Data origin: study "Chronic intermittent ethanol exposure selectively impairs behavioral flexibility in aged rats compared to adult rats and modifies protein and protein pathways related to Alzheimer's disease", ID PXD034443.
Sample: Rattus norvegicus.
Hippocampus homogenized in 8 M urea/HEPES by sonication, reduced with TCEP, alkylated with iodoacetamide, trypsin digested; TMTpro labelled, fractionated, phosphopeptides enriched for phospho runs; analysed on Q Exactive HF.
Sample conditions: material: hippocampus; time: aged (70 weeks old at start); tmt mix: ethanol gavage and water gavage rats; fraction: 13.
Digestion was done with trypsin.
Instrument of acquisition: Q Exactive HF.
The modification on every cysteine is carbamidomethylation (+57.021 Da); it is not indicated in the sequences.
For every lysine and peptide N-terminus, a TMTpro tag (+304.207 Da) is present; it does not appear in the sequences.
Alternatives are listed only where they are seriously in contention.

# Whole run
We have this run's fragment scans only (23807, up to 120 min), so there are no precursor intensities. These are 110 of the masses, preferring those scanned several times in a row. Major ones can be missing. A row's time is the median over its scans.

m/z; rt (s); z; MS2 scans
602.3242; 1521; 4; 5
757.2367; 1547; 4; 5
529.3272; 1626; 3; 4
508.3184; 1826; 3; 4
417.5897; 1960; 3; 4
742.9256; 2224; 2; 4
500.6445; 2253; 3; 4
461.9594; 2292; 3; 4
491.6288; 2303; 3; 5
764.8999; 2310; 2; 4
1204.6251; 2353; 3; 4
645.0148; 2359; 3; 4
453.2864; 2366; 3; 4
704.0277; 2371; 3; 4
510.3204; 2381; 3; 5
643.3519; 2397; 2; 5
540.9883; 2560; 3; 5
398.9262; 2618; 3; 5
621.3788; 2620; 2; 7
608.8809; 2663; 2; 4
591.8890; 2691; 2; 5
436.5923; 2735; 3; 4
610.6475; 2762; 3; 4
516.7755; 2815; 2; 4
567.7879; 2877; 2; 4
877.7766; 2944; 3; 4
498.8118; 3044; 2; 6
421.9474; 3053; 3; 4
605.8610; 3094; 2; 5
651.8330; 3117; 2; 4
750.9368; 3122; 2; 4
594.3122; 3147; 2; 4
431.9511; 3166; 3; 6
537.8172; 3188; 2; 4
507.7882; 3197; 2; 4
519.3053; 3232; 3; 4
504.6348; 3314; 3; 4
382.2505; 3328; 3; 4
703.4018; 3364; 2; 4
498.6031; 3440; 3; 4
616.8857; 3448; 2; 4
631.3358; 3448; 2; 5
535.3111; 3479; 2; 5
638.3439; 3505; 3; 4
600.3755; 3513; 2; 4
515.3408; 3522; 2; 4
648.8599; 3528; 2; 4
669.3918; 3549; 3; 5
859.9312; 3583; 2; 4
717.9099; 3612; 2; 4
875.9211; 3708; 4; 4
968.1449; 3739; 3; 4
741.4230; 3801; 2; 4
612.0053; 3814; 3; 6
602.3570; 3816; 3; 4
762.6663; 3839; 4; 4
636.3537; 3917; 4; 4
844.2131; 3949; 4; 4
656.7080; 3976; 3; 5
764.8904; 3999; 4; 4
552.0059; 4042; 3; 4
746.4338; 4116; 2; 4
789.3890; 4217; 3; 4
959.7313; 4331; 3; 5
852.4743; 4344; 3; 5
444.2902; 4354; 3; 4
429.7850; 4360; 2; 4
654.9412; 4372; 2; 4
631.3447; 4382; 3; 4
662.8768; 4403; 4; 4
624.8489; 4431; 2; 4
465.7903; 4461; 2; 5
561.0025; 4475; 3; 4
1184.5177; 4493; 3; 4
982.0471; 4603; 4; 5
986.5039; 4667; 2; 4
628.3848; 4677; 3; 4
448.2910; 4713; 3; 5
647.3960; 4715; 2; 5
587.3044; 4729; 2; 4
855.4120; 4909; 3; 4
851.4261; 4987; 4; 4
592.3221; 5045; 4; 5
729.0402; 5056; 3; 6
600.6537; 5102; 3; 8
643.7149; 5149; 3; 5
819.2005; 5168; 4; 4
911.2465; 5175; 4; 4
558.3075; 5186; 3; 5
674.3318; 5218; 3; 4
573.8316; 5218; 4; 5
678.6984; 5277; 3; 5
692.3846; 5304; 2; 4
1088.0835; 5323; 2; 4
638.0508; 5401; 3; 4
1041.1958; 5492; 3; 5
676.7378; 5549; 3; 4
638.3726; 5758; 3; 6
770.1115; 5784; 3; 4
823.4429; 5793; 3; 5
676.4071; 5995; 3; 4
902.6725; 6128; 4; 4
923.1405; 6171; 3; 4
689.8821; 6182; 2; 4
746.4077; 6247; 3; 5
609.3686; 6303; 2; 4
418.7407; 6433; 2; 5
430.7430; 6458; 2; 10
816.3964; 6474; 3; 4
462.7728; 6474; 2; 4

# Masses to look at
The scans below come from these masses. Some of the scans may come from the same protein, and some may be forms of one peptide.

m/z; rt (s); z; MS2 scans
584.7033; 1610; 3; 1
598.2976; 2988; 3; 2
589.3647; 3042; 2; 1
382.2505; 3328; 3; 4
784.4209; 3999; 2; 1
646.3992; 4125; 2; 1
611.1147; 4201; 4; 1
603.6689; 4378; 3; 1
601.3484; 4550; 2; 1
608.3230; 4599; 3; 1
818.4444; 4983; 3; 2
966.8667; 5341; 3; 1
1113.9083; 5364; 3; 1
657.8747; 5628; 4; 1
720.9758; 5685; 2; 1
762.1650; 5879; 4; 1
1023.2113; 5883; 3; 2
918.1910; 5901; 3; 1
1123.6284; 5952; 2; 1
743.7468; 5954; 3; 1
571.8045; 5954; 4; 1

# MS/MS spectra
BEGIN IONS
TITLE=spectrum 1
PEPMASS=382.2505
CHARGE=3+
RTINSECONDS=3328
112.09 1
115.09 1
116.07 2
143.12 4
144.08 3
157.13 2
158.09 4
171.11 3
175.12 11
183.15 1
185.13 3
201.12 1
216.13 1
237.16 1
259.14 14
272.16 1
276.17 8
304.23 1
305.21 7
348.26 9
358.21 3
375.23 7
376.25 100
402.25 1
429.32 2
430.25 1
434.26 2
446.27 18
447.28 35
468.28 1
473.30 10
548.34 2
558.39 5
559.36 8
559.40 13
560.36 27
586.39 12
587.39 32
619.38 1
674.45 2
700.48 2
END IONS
Proposed peptide: APIIAVTR
Probability correct: 0.99
Source protein: Pyruvate kinase PKM (Pkm, P11980)
Peak annotations: 112.09 (R-NH3 immonium); 143.12 (internal-AV-CO); 157.13 (internal-IA-CO); 158.09 (y1-NH3+); 171.11 (internal-AV); 175.12 (y1+); 185.13 (internal-IA); 201.12 (internal-VT); 259.14 (y2-NH3+); 272.16 (internal-AVT); 276.17 (y2+); 305.21 (tag ion); 348.26 (a1+); 358.21 (y3-NH3+); 375.23 (y3+); 376.25 (b1+); 446.27 (y4+); 473.30 (b2+); 558.39 (a3+); 559.36 (y5+); 586.39 (b3+)

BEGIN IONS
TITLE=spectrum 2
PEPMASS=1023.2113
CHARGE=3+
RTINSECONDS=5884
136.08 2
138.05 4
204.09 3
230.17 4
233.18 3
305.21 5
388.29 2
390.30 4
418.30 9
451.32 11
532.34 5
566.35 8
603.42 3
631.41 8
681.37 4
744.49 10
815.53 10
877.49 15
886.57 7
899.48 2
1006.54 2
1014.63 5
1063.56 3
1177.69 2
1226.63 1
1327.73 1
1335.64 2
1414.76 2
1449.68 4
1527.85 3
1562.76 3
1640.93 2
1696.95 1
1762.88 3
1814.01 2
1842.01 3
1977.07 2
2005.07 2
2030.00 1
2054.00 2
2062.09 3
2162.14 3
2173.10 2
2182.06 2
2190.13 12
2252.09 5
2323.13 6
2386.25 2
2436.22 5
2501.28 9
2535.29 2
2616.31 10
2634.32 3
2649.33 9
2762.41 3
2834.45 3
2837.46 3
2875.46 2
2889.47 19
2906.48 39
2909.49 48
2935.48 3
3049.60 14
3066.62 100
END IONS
Proposed peptide: no confident match

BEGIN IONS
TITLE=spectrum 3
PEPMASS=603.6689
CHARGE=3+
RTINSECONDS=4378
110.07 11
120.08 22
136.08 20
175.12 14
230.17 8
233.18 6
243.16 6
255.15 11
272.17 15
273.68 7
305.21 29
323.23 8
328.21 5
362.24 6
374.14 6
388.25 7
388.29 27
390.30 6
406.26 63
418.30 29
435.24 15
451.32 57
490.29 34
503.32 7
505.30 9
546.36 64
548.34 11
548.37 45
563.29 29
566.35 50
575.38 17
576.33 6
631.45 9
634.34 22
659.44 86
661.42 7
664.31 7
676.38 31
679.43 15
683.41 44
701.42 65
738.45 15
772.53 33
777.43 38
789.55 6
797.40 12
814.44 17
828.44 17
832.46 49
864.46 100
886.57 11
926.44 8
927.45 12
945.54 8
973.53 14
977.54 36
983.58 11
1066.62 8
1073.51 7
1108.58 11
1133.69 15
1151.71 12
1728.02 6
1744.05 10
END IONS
Proposed peptide: TPPTMLSTLQYPR
Probability correct: 0.99
Source protein: Disabled homolog 2-interacting protein (Dab2ip, Q6P730)
Peak annotations: 136.08 (Y immonium); 175.12 (y1+); 255.15 (y2-NH3+); 272.17 (y2+); 305.21 (tag ion); 406.26 (b1+); 435.24 (y3+); 503.32 (b2+); 563.29 (y4+); 676.38 (y5+); 683.41 (b4-H2O+); 701.42 (b4+); 777.43 (y6+); 814.44 (b5-H2O+); 832.46 (b5+); 864.46 (y7+); 945.54 (b6+); 977.54 (y8+); 1108.58 (y9+)

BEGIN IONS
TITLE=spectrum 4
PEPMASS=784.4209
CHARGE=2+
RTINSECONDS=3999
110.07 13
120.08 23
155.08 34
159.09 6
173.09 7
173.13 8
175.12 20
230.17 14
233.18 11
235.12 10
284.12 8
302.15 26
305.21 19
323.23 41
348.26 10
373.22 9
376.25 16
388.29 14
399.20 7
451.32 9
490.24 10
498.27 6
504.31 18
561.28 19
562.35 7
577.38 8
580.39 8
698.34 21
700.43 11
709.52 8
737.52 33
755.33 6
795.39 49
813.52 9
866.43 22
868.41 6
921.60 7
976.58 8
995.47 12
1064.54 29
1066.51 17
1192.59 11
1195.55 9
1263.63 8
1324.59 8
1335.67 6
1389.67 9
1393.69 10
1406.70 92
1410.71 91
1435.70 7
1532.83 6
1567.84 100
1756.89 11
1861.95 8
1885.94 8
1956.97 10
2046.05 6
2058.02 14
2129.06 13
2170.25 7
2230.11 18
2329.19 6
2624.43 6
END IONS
Proposed peptide: AQPVLYWCAR
Probability correct: 0.90
Source protein: Inositol 1,4,5-trisphosphate-gated calcium channel ITPR1 (Itpr1, P29994)
Peak annotations: 159.09 (W immonium); 175.12 (y1+); 305.21 (tag ion); 348.26 (a1+); 376.25 (b1+); 504.31 (b2+); 700.43 (b4+); 755.33 (y5+); 813.52 (b5+); 868.41 (y6+); 976.58 (b6+); 1064.54 (y8+); 1192.59 (y9+); 1567.84 (parent+)

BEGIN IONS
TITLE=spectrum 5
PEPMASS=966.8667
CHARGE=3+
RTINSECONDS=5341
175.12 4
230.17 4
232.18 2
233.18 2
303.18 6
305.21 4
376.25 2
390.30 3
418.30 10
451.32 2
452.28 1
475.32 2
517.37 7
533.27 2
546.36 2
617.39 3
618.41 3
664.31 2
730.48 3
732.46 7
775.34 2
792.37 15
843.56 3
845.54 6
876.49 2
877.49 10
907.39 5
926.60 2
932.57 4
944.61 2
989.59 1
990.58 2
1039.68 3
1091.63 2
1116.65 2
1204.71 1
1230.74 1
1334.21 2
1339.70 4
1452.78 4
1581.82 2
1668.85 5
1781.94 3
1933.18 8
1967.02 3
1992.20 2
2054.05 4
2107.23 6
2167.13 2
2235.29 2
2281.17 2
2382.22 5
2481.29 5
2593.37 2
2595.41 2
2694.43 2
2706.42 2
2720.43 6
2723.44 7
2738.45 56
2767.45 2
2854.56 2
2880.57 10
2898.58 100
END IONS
Proposed peptide: LVTNLSGQLSELKDQMTEQR
Probability correct: 0.99
Source protein: Inositol 1,4,5-trisphosphate-gated calcium channel ITPR1 (Itpr1, P29994)
Peak annotations: 175.12 (y1+); 303.18 (y2+); 305.21 (tag ion); 390.30 (a1+); 418.30 (b1+); 517.37 (b2+); 533.27 (y4+); 618.41 (b3+); 664.31 (y5+); 732.46 (b4+); 775.34 (y6-NH3+); 792.37 (y6+); 845.54 (b5+); 907.39 (y7+); 932.57 (b6+); 989.59 (b7+); 1230.74 (b9+); 1339.70 (y8+); 1452.78 (y9+); 1581.82 (y10+); 1668.85 (y11+); 1781.94 (y12+); 1967.02 (y14+); 1992.20 (b13+); 2054.05 (y15+); 2107.23 (b14+); 2167.13 (y16+); 2235.29 (b15+); 2281.17 (y17+); 2382.22 (y18+); 2481.29 (y19+); 2898.58 (parent+)

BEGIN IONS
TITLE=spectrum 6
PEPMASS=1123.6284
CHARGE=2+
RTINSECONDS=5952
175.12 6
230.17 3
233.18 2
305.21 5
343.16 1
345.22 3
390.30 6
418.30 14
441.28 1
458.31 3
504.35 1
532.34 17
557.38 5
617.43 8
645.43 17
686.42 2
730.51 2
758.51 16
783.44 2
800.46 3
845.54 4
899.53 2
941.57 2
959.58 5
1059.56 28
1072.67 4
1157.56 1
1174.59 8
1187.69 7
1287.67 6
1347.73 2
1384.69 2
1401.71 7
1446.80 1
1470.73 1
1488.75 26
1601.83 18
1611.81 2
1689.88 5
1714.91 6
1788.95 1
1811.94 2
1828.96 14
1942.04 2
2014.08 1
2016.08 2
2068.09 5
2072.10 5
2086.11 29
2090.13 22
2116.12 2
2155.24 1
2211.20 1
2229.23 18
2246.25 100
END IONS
Proposed peptide: LNIISNLDCVNEVIGIR
Probability correct: 0.99
Source protein: Protein phosphatase 2 scaffold subunit A alpha (Ppp2r1a, A0ABK0M661)
Peak annotations: 175.12 (y1+); 305.21 (tag ion); 343.16 (internal-NLD); 345.22 (y3+); 390.30 (a1+); 418.30 (b1+); 441.28 (y4-NH3+); 458.31 (y4+); 504.35 (a2+); 532.34 (b2+); 557.38 (y5+); 617.43 (a3+); 645.43 (b3+); 686.42 (y6+); 730.51 (a4+); 758.51 (b4+); 783.44 (y7-NH3+); 800.46 (y7+); 845.54 (b5+); 899.53 (y8+); 941.57 (b6-H2O+); 959.58 (b6+); 1059.56 (y9+); 1072.67 (b7+); 1157.56 (y10-NH3+); 1174.59 (y10+); 1187.69 (b8+); 1287.67 (y11+); 1347.73 (b9+); 1384.69 (y12-NH3+); 1401.71 (y12+); 1446.80 (b10+); 1470.73 (y13-H2O+); 1488.75 (y13+); 1601.83 (y14+); 1689.88 (b12+); 1714.91 (y15+); 1788.95 (b13+); 1811.94 (y16-NH3+); 1828.96 (y16+); 1942.04 (b15-NH3+); 2246.25 (parent+)

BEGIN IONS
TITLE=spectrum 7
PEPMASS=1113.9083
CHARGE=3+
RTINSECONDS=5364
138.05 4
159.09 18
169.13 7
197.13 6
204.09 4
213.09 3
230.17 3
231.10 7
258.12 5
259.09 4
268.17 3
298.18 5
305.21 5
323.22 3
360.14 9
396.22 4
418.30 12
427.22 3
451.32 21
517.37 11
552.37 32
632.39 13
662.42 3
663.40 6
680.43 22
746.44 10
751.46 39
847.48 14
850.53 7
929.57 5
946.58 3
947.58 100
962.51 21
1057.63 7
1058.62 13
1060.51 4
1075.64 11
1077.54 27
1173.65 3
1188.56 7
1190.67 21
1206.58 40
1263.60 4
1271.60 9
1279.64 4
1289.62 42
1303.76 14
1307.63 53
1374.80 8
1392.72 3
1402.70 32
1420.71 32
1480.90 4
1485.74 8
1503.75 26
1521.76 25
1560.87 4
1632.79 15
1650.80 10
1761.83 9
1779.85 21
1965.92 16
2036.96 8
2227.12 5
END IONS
Proposed peptide: IVDNTDDETLTEEWALDQPVAQTK
Probability correct: 0.99
Source protein: Bridge-like lipid transfer protein family member 1 (Bltp1, F1LVK0)
Peak annotations: 159.09 (W immonium); 169.13 (internal-PV-CO); 197.13 (internal-PV); 213.09 (internal-ET-H2O); 231.10 (internal-ET); 258.12 (internal-WA); 259.09 (internal-EE); 268.17 (internal-PVA); 305.21 (tag ion); 360.14 (internal-TEE); 396.22 (internal-QPVA); 418.30 (b1+); 451.32 (y1+); 517.37 (b2+); 552.37 (y2+); 632.39 (b3+); 662.42 (y3-H2O+); 663.40 (y3-NH3+); 680.43 (y3+); 746.44 (b4+); 751.46 (y4+); 847.48 (b5+); 850.53 (y5+); 929.57 (y6-H2O+); 947.58 (y6+); 962.51 (b6+); 1057.63 (y7-H2O+); 1058.62 (y7-NH3+); 1060.51 (b7-NH3+); 1075.64 (y7+); 1077.54 (b7+); 1173.65 (y8-NH3+); 1188.56 (b8-H2O+); 1190.67 (y8+); 1206.58 (b8+); 1279.64 (a9+); 1289.62 (b9-H2O+); 1303.76 (y9+); 1307.63 (b9+); 1374.80 (y10+); 1392.72 (a10+); 1402.70 (b10-H2O+); 1420.71 (b10+); 1503.75 (b11-H2O+); 1521.76 (b11+); 1560.87 (y11+); 1632.79 (b12-H2O+); 1650.80 (b12+); 1761.83 (b13-H2O+); 1779.85 (b13+); 1965.92 (b14+); 2036.96 (b15+)

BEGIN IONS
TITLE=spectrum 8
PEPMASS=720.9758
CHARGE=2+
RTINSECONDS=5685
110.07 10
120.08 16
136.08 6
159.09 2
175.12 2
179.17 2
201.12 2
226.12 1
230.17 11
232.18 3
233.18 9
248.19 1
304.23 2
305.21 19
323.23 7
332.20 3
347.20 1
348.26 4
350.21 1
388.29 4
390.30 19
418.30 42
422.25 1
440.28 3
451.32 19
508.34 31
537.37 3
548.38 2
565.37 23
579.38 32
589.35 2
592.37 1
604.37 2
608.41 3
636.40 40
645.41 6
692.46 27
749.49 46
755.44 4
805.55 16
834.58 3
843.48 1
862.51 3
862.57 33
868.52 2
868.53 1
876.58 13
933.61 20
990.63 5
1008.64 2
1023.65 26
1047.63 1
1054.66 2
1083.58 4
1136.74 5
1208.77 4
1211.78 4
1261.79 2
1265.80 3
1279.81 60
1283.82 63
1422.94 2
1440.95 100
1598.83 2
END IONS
Proposed peptide: IFALLAGK
Probability correct: 0.90
Peak annotations: 120.08 (F immonium); 305.21 (tag ion); 332.20 (internal-FAL); 390.30 (a1+); 418.30 (b1+); 451.32 (y1+); 508.34 (y2+); 537.37 (a2+); 565.37 (b2+); 579.38 (y3+); 608.41 (a3+); 636.40 (b3+); 692.46 (y4+); 749.49 (b4+); 805.55 (y5+); 834.58 (a5+); 862.57 (b5+); 876.58 (y6+); 933.61 (b6+); 990.63 (b7+); 1023.65 (y7+); 1440.95 (parent+)

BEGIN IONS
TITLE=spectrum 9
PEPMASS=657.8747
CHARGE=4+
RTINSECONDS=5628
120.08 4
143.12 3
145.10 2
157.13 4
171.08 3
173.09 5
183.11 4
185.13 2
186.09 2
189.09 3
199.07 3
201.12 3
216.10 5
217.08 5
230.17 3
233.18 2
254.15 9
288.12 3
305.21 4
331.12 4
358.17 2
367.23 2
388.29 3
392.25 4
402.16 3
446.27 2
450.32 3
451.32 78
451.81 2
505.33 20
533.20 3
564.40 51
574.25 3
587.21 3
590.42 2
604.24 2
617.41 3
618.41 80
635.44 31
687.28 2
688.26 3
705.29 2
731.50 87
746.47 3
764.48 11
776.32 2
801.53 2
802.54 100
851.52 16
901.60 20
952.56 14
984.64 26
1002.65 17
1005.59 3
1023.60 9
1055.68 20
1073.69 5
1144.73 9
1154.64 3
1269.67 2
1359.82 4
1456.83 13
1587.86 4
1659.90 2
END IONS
Proposed peptide: SIILAVTAANTDMATSEALK
Probability correct: 0.99
Source protein: Dynamin-1-like protein (Dnm1l, O35303)
Peak annotations: 145.10 (internal-TA-CO); 157.13 (internal-LA-CO); 171.08 (internal-TS-H2O); 173.09 (internal-TA); 183.11 (internal-VT-H2O); 185.13 (internal-LA); 186.09 (internal-AN); 189.09 (internal-TS); 199.07 (internal-TD-H2O); 201.12 (internal-VT); 216.10 (internal-NT); 217.08 (internal-TD); 288.12 (internal-SEA); 305.21 (tag ion); 331.12 (internal-NTD); 358.17 (internal-TAAN); 392.25 (b1+); 402.16 (internal-ANTD); 451.32 (y1+); 505.33 (b2+); 564.40 (y2+); 590.42 (a3+); 618.41 (b3+); 635.44 (y3+); 731.50 (b4+); 746.47 (y4-H2O+); 764.48 (y4+); 802.54 (b5+); 851.52 (y5+); 901.60 (b6+); 952.56 (y6+); 984.64 (b7-H2O+); 1002.65 (b7+); 1005.59 (y7-H2O+); 1023.60 (y7+); 1055.68 (b8-H2O+); 1073.69 (b8+); 1144.73 (b9+); 1154.64 (y8+); 1269.67 (y9+); 1359.82 (b11+); 1456.83 (b12-H2O+); 1587.86 (b13-H2O+); 1659.90 (b14-NH3+)

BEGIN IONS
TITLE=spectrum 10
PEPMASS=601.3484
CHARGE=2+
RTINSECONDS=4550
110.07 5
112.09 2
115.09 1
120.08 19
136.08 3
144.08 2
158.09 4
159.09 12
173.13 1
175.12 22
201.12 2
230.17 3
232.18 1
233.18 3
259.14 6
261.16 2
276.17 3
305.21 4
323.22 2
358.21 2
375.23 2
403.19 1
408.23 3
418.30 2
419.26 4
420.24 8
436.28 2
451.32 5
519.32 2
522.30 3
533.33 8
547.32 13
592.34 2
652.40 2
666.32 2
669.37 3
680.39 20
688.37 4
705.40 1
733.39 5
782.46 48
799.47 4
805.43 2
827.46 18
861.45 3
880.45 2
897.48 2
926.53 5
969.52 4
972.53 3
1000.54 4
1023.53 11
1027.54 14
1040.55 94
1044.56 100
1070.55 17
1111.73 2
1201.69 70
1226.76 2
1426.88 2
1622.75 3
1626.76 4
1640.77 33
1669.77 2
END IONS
Proposed peptide: DLFFVTR
Probability correct: 0.99
Source protein: Disabled homolog 2-interacting protein (Dab2ip, Q6P730)
Peak annotations: 112.09 (R-NH3 immonium); 120.08 (F immonium); 158.09 (y1-NH3+); 175.12 (y1+); 259.14 (y2-NH3+); 276.17 (y2+); 305.21 (tag ion); 358.21 (y3-NH3+); 375.23 (y3+); 408.23 (internal-LFF); 420.24 (b1+); 522.30 (y4+); 533.33 (b2+); 592.34 (parent-H2O++); 652.40 (a3+); 669.37 (y5+); 680.39 (b3+); 782.46 (y6+); 799.47 (a4+); 827.46 (b4+); 926.53 (b5+); 1201.69 (parent+)

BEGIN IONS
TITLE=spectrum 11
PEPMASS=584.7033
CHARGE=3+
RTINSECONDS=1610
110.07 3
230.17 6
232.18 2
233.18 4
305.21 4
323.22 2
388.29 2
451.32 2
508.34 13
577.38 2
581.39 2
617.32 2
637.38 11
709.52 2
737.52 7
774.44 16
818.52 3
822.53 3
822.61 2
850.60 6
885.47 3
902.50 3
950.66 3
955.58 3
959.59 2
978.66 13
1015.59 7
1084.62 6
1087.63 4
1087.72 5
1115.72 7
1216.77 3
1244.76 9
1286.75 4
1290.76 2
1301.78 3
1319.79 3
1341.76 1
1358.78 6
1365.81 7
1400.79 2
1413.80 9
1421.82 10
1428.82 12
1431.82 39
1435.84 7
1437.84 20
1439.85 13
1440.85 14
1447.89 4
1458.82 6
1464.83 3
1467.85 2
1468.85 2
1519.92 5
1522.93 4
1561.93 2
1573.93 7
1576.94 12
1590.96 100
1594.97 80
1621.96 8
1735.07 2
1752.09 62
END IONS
Proposed peptide: KLQHEGK
Probability correct: 0.99
Source protein: Exocyst complex component (Exoc6b, A0ABK0M2U2)
Peak annotations: 110.07 (H immonium); 305.21 (tag ion); 451.32 (y1+); 508.34 (y2+); 637.38 (y3+); 709.52 (a1+); 737.52 (b1+); 774.44 (y4+); 822.61 (a2+); 850.60 (b2+); 885.47 (y5-NH3+); 902.50 (y5+); 950.66 (a3+); 978.66 (b3+); 1015.59 (y6+); 1087.72 (a4+); 1115.72 (b4+); 1216.77 (a5+); 1244.76 (b5+); 1301.78 (b6+); 1752.09 (parent+)

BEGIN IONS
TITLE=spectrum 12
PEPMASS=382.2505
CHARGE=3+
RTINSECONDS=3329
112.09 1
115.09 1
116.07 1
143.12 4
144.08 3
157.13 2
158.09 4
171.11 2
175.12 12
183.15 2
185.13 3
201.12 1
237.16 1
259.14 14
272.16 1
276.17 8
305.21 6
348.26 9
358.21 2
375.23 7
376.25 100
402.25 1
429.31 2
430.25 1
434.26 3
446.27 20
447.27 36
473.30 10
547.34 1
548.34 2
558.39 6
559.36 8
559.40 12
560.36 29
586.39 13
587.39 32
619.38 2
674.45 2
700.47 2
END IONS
Same precursor as scan 1 and at about the same time. Shared peaks include scan 1's b1+, b2+, b3+, y1+, y2+, y3+, y4+ and y5+.
Proposed peptide: APIIAVTR
Probability correct: 0.99
Source protein: Pyruvate kinase PKM (Pkm, P11980)
Peak annotations: 112.09 (R-NH3 immonium); 143.12 (internal-AV-CO); 157.13 (internal-IA-CO); 158.09 (y1-NH3+); 171.11 (internal-AV); 175.12 (y1+); 185.13 (internal-IA); 201.12 (internal-VT); 259.14 (y2-NH3+); 272.16 (internal-AVT); 276.17 (y2+); 305.21 (tag ion); 348.26 (a1+); 358.21 (y3-NH3+); 375.23 (y3+); 376.25 (b1+); 446.27 (y4+); 473.30 (b2+); 558.39 (a3+); 559.36 (y5+); 586.39 (b3+)

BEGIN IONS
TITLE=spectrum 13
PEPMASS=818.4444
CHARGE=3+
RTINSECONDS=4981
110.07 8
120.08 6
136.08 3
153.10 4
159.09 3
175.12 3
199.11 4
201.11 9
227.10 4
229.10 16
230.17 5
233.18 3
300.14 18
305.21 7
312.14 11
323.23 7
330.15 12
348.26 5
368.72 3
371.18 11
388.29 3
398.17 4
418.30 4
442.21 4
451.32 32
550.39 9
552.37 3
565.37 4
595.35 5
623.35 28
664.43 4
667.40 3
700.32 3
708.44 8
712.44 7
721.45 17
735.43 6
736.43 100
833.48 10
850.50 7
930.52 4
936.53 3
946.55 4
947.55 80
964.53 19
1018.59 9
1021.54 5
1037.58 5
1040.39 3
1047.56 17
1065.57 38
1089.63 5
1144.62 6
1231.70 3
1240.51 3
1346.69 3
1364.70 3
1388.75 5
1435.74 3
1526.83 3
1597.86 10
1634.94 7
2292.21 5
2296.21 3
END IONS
Proposed peptide: GGGFLPMTPMAAAPEGNVK
Probability correct: 0.99
Source protein: Inositol 1,4,5-trisphosphate-gated calcium channel ITPR1 (Itpr1, P29994)
Peak annotations: 120.08 (F immonium); 199.11 (internal-TP); 201.11 (internal-PM-CO); 227.10 (internal-PE); 229.10 (internal-PM); 300.14 (internal-PMA); 305.21 (tag ion); 312.14 (internal-PMT-H2O); 330.15 (internal-PMT); 371.18 (internal-PMAA); 398.17 (internal-PEGN); 442.21 (internal-PMAAA); 451.32 (y1+); 550.39 (y2+); 595.35 (a4+); 623.35 (b4+); 664.43 (y3+); 708.44 (a5+); 721.45 (y4+); 736.43 (b5+); 833.48 (b6+); 850.50 (y5+); 930.52 (y6-NH3+); 936.53 (a7+); 947.55 (y6+); 964.53 (b7+); 1018.59 (y7+); 1037.58 (a8+); 1047.56 (b8-H2O+); 1065.57 (b8+); 1089.63 (y8+); 1144.62 (b9-H2O+); 1346.69 (b11-H2O+); 1364.70 (b11+); 1388.75 (y11+); 1435.74 (b12+)

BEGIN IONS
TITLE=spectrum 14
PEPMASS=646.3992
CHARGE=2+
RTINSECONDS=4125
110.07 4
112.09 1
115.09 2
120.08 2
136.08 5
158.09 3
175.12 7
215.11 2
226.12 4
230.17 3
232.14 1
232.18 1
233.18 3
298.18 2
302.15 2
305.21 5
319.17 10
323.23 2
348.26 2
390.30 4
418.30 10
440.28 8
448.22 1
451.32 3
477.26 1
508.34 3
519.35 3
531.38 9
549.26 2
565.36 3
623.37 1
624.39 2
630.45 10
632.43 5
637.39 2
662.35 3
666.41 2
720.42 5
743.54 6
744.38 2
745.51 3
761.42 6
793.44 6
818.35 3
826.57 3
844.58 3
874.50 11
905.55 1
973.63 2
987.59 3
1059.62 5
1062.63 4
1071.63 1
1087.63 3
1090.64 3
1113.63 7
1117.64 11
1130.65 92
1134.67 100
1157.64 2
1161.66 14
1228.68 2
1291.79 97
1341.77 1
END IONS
Proposed peptide: LIVLTESGR
Probability correct: 0.99
Source protein: Pyruvate kinase PKM (Pkm, P11980)
Peak annotations: 112.09 (R-NH3 immonium); 158.09 (y1-NH3+); 175.12 (y1+); 215.11 (y2-NH3+); 232.14 (y2+); 302.15 (y3-NH3+); 305.21 (tag ion); 319.17 (y3+); 390.30 (a1+); 418.30 (b1+); 448.22 (y4+); 531.38 (b2+); 549.26 (y5+); 630.45 (b3+); 637.39 (parent-H2O++); 662.35 (y6+); 743.54 (b4+); 744.38 (y7-NH3+); 761.42 (y7+); 826.57 (b5-H2O+); 844.58 (b5+); 874.50 (y8+); 973.63 (b6+); 1291.79 (parent+)

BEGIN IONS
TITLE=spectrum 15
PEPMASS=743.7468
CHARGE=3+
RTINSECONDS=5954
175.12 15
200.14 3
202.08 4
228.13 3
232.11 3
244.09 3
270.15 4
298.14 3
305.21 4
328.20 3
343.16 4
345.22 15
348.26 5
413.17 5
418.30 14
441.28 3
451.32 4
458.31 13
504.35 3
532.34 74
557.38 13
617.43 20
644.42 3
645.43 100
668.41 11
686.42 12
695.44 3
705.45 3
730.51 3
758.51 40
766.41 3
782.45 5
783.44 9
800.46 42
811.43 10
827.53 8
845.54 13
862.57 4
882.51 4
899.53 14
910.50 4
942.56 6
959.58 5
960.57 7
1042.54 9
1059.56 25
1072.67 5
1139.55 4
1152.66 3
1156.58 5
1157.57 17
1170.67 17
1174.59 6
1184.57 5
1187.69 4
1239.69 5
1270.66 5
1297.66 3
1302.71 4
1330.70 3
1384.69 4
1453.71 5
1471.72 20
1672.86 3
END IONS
Proposed peptide: none found

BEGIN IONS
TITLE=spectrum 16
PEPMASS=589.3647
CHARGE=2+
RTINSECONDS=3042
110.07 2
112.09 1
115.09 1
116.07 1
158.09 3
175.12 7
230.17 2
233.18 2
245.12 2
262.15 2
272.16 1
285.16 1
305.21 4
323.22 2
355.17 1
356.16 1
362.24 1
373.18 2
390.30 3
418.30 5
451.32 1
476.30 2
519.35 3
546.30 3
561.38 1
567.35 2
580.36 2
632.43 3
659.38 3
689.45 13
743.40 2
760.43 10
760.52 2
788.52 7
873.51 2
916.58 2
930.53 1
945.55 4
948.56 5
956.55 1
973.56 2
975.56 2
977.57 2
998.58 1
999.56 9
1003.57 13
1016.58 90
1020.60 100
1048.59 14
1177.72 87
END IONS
Proposed peptide: ITLGVQSR
Probability correct: 0.99
Source protein: Mitochondrial adenyl nucleotide antiporter SLC25A25 (Slc25a25, Q8K3P6)
Peak annotations: 112.09 (R-NH3 immonium); 158.09 (y1-NH3+); 175.12 (y1+); 245.12 (y2-NH3+); 262.15 (y2+); 305.21 (tag ion); 373.18 (y3-NH3+); 390.30 (a1+); 418.30 (b1+); 519.35 (b2+); 546.30 (y5+); 580.36 (parent-H2O++); 632.43 (b3+); 659.38 (y6+); 689.45 (b4+); 743.40 (y7-NH3+); 760.43 (y7+); 788.52 (b5+); 916.58 (b6+); 1177.72 (parent+)

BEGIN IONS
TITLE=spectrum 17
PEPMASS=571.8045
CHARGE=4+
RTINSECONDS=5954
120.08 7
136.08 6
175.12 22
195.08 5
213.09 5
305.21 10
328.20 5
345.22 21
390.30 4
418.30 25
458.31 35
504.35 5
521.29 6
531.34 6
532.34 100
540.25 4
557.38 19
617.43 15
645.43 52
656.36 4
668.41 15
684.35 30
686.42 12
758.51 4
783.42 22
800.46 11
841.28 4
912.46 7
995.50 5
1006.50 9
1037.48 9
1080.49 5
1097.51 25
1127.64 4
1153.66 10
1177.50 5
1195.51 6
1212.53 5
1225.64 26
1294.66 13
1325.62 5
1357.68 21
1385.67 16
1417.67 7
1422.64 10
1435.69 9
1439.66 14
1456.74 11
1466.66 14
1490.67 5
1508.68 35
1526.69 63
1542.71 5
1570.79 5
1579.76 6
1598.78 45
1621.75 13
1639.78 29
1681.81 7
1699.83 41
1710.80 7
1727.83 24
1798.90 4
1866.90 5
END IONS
Compared with scan 6, this peptide measures about 37.95 Da heavier. Shared peaks include that scan's b3+, b4+, y1+, y3+, y4+, y5+, y6+ and y7+. Shifted by that mass: that scan's b8+ to 1225.64, b9+ to 1385.67, b12+ to 1727.83, y10+ to 1212.53, y11+ to 1325.62.
Proposed peptide: LNIISNLDCVNEVIGIR with a calcium ion in place of two protons (+37.947 Da); the site is not settled
Probability correct: 0.90
Source protein: Protein phosphatase 2 scaffold subunit A alpha (Ppp2r1a, A0ABK0M661)
Peak annotations: 175.12 (y1+); 305.21 (tag ion); 328.20 (y3-NH3+); 345.22 (y3+); 390.30 (a1+); 418.30 (b1+); 458.31 (y4+); 504.35 (a2+); 532.34 (b2+); 557.38 (y5+); 617.43 (a3+); 645.43 (b3+); 668.41 (y6-H2O+); 686.42 (y6+); 758.51 (b4+); 800.46 (y7+); 1195.51 (y10-NH3+); 1212.53 (y10+); 1225.64 (b8+); 1325.62 (y11+); 1357.68 (a9+); 1385.67 (b9+); 1422.64 (y12-NH3+); 1439.66 (y12+); 1508.68 (y13-H2O+); 1526.69 (y13+); 1570.79 (a11+); 1598.78 (b11+); 1621.75 (y14-H2O+); 1639.78 (y14+); 1699.83 (a12+); 1710.80 (b12-NH3+); 1727.83 (b12+); 1866.90 (y16+)

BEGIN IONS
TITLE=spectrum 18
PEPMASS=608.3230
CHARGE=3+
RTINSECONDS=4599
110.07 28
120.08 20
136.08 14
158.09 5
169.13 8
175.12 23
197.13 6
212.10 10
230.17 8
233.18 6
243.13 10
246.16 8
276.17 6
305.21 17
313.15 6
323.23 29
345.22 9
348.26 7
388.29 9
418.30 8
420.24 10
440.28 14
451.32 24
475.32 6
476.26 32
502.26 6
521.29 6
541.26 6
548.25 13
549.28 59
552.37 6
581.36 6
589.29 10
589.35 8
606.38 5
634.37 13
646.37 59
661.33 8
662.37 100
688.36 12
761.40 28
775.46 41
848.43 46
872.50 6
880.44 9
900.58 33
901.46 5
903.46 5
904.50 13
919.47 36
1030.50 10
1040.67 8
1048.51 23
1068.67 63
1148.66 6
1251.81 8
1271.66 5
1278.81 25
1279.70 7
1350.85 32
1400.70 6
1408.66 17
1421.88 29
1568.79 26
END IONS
Proposed peptide: DEILEASDGIMVAR
Probability correct: 0.99
Source protein: Pyruvate kinase PKM (Pkm, P11980)
Peak annotations: 158.09 (y1-NH3+); 175.12 (y1+); 243.13 (internal-EI); 246.16 (y2+); 305.21 (tag ion); 345.22 (y3+); 420.24 (b1+); 476.26 (y4+); 521.29 (a2+); 549.28 (b2+); 589.35 (y5+); 634.37 (a3+); 646.37 (y6+); 662.37 (b3+); 761.40 (y7+); 775.46 (b4+); 848.43 (y8+); 901.46 (y9-H2O+); 904.50 (b5+); 919.47 (y9+); 1030.50 (y10-H2O+); 1048.51 (y10+)

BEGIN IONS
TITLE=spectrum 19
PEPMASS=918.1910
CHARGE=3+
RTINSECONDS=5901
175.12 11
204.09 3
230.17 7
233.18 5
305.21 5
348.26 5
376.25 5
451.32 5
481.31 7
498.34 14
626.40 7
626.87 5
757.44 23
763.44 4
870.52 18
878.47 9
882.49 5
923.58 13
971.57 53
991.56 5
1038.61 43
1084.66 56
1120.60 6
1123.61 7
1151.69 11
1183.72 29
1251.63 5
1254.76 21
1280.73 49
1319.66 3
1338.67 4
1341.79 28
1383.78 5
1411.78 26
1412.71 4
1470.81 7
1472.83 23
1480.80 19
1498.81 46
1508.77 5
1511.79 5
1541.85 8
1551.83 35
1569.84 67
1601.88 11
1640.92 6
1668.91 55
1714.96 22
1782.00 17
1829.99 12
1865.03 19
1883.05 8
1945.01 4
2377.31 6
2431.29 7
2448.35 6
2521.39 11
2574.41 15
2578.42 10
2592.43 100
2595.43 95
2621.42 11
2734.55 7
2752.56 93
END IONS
Proposed peptide: AKDDLEMSAVITIMQPILR
Probability correct: 0.99
Source protein: Inositol 1,4,5-trisphosphate-gated calcium channel ITPR1 (Itpr1, P29994)
Peak annotations: 175.12 (y1+); 305.21 (tag ion); 348.26 (a1+); 376.25 (b1+); 481.31 (y4-NH3+); 498.34 (y4+); 626.40 (y5+); 757.44 (y6+); 870.52 (y7+); 923.58 (b3+); 971.57 (y8+); 1038.61 (b4+); 1084.66 (y9+); 1151.69 (b5+); 1183.72 (y10+); 1254.76 (y11+); 1280.73 (b6+); 1341.79 (y12+); 1383.78 (a7+); 1411.78 (b7+); 1470.81 (a8+); 1472.83 (y13+); 1480.80 (b8-H2O+); 1498.81 (b8+); 1541.85 (a9+); 1551.83 (b9-H2O+); 1569.84 (b9+); 1601.88 (y14+); 1640.92 (a10+); 1668.91 (b10+); 1714.96 (y15+); 1782.00 (b11+); 1829.99 (y16+); 1865.03 (b12-H2O+); 1883.05 (b12+); 1945.01 (y17+); 2377.31 (y18+); 2448.35 (b17-NH3+); 2752.56 (parent+)

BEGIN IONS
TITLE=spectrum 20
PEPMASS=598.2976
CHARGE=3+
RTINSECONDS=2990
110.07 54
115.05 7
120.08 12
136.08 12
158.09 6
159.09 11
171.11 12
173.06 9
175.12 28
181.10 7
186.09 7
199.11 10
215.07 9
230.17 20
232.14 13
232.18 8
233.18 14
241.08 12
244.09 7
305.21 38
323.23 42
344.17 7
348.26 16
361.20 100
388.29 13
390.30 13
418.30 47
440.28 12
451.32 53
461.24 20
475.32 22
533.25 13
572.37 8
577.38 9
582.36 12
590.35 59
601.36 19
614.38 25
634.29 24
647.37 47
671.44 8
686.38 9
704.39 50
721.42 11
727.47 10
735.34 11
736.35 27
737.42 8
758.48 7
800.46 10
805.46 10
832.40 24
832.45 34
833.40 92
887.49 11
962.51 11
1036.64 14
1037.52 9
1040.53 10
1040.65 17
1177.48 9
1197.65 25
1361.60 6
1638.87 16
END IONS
Proposed peptide: IGDGGQEPTTGN(deam)WR
Probability correct: 0.99
Source protein: Dynamin-1-like protein (Dnm1l, O35303)
Peak annotations: 158.09 (y1-NH3+); 159.09 (W immonium); 175.12 (y1+); 305.21 (tag ion); 344.17 (y2-NH3+); 361.20 (y2+); 390.30 (a1+); 418.30 (b1+); 475.32 (b2+); 533.25 (y4+); 590.35 (b3+); 634.29 (y5+); 647.37 (b4+); 686.38 (b5-H2O+); 704.39 (b5+); 735.34 (y6+); 832.40 (y7+); 832.45 (b6+); 1040.53 (b8-H2O+)

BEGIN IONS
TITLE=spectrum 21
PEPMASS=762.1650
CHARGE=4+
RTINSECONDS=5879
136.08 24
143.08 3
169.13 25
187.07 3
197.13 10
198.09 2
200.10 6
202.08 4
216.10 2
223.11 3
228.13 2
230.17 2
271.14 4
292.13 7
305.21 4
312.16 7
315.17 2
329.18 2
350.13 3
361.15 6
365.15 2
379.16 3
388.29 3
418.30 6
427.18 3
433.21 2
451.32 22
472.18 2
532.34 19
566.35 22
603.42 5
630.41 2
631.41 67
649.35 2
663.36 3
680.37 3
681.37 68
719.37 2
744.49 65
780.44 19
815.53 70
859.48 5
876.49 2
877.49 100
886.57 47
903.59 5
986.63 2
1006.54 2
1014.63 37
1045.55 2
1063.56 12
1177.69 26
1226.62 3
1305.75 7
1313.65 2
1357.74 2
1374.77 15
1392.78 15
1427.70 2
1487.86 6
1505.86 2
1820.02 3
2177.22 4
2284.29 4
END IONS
Proposed peptide: INVLAAQYQSLLNSYGEPVDDK
Probability correct: 0.99
Source protein: Dynamin-1-like protein (Dnm1l, O35303)
Peak annotations: 136.08 (Y immonium); 143.08 (internal-AA); 169.13 (internal-PV-CO); 187.07 (internal-GE); 197.13 (internal-PV); 198.09 (internal-QS-H2O); 200.10 (internal-AQ); 202.08 (internal-NS); 216.10 (internal-QS); 228.13 (internal-LN); 271.14 (internal-AAQ); 292.13 (internal-QY); 305.21 (tag ion); 312.16 (internal-PVD); 315.17 (internal-LNS); 329.18 (internal-QSL); 350.13 (internal-YGE); 361.15 (internal-YQS-H2O); 365.15 (internal-NSY); 379.16 (internal-YQS); 418.30 (b1+); 427.18 (internal-PVDD); 451.32 (y1+); 532.34 (b2+); 566.35 (y2+); 603.42 (a3+); 631.41 (b3+); 663.36 (y3-H2O+); 681.37 (y3+); 744.49 (b4+); 780.44 (y4+); 815.53 (b5+); 859.48 (y5-H2O+); 877.49 (y5+); 886.57 (b6+); 986.63 (a7+); 1006.54 (y6+); 1014.63 (b7+); 1045.55 (y7-H2O+); 1063.56 (y7+); 1177.69 (b8+); 1226.62 (y8+); 1305.75 (b9+); 1313.65 (y9+); 1374.77 (b10-H2O+); 1392.78 (b10+); 1427.70 (y10+); 1487.86 (b11-H2O+); 1505.86 (b11+); 1820.02 (b14+)

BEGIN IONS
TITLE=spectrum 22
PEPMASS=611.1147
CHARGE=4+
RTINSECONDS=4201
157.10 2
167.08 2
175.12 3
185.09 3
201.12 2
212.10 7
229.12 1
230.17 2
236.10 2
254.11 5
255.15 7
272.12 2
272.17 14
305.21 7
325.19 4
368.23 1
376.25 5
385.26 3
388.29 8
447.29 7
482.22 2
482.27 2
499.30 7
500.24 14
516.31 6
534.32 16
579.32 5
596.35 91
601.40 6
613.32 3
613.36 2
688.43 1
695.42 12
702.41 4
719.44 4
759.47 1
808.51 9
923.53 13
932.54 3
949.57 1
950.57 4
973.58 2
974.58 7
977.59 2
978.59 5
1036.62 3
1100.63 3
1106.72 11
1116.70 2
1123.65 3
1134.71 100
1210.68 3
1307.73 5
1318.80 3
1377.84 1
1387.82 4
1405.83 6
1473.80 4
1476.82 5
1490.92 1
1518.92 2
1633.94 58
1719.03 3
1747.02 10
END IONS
Proposed peptide: AASPAKPSSLDLVPNLPR
Probability correct: 0.99
Source protein: Synaptopodin (Synpo, Q9Z327)
Peak annotations: 157.10 (internal-SP-CO); 167.08 (internal-SP-H2O); 175.12 (y1+); 185.09 (internal-SP); 201.12 (internal-SL); 212.10 (internal-PN); 229.12 (internal-LD); 254.11 (internal-PSS-H2O); 255.15 (y2-NH3+); 272.12 (internal-PSS); 272.17 (y2+); 305.21 (tag ion); 325.19 (internal-PNL); 368.23 (y3-NH3+); 376.25 (b1+); 385.26 (y3+); 447.29 (b2+); 482.27 (y4-NH3+); 499.30 (y4+); 500.24 (internal-PSSLD); 516.31 (b3-H2O+); 534.32 (b3+); 579.32 (y5-NH3+); 596.35 (y5+); 601.40 (internal-PAK); 613.32 (internal-PSSLDL); 613.36 (b4-H2O+); 688.43 (internal-SPAK); 695.42 (y6+); 702.41 (b5+); 808.51 (y7+); 923.53 (y8+); 1036.62 (y9+); 1106.72 (a6+); 1116.70 (b6-H2O+); 1123.65 (y10+); 1134.71 (b6+); 1210.68 (y11+); 1307.73 (y12+); 1318.80 (b8+); 1377.84 (a9+); 1387.82 (b9-H2O+); 1405.83 (b9+); 1490.92 (a10+); 1518.92 (b10+); 1633.94 (b11+); 1719.03 (a12+); 1747.02 (b12+)

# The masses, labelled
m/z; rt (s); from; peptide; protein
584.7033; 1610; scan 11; KLQHEGK; Exoc6b
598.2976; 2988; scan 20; IGDGGQEPTTGN(deam)WR; Dnm1l
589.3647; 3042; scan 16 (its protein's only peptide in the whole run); ITLGVQSR; Slc25a25 (rests on one peptide)
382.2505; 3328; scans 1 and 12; APIIAVTR; Pkm
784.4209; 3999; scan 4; AQPVLYWCAR; Itpr1
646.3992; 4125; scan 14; LIVLTESGR; Pkm
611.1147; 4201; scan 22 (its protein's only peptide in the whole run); AASPAKPSSLDLVPNLPR; Synpo (rests on one peptide)
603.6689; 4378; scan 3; TPPTMLSTLQYPR; Dab2ip
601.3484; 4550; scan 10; DLFFVTR; Dab2ip
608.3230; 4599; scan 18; DEILEASDGIMVAR; Pkm
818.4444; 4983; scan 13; GGGFLPMTPMAAAPEGNVK; Itpr1
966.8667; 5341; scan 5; LVTNLSGQLSELKDQMTEQR; Itpr1
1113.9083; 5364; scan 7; IVDNTDDETLTEEWALDQPVAQTK; Bltp1
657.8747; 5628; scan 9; SIILAVTAANTDMATSEALK; Dnm1l
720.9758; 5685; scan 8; IFALLAGK; -
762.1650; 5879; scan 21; INVLAAQYQSLLNSYGEPVDDK; Dnm1l
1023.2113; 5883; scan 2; not assigned; -
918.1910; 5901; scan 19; AKDDLEMSAVITIMQPILR; Itpr1
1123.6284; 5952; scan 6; LNIISNLDCVNEVIGIR; Ppp2r1a
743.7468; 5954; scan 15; not assigned; -
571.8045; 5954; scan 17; LNIISNLDCVNEVIGIR with a calcium ion in place of two protons (+37.947 Da) (unlocalised); Ppp2r1a

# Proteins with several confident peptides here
- Scans 1, 12, 14 and 18: 3 peptides of Pyruvate kinase PKM (Pkm, P11980). These scans cover residues 281-294, 428-436 and 448-455 of its 531 residues.
- Scans 3 and 10: 2 peptides of Disabled homolog 2-interacting protein (Dab2ip, Q6P730). These scans cover residues 516-522 and 742-754 of its 996 residues.
- Scans 4, 5, 13 and 19: 4 peptides of Inositol 1,4,5-trisphosphate-gated calcium channel ITPR1 (Itpr1, P29994). These scans cover residues 938-956, 1953-1971, 2262-2271 and 2708-2727 of its 2750 residues.
- Scans 9, 20 and 21: 3 peptides of Dynamin-1-like protein (Dnm1l, O35303). These scans cover residues 192-211, 321-342 and 596-609 of its 755 residues.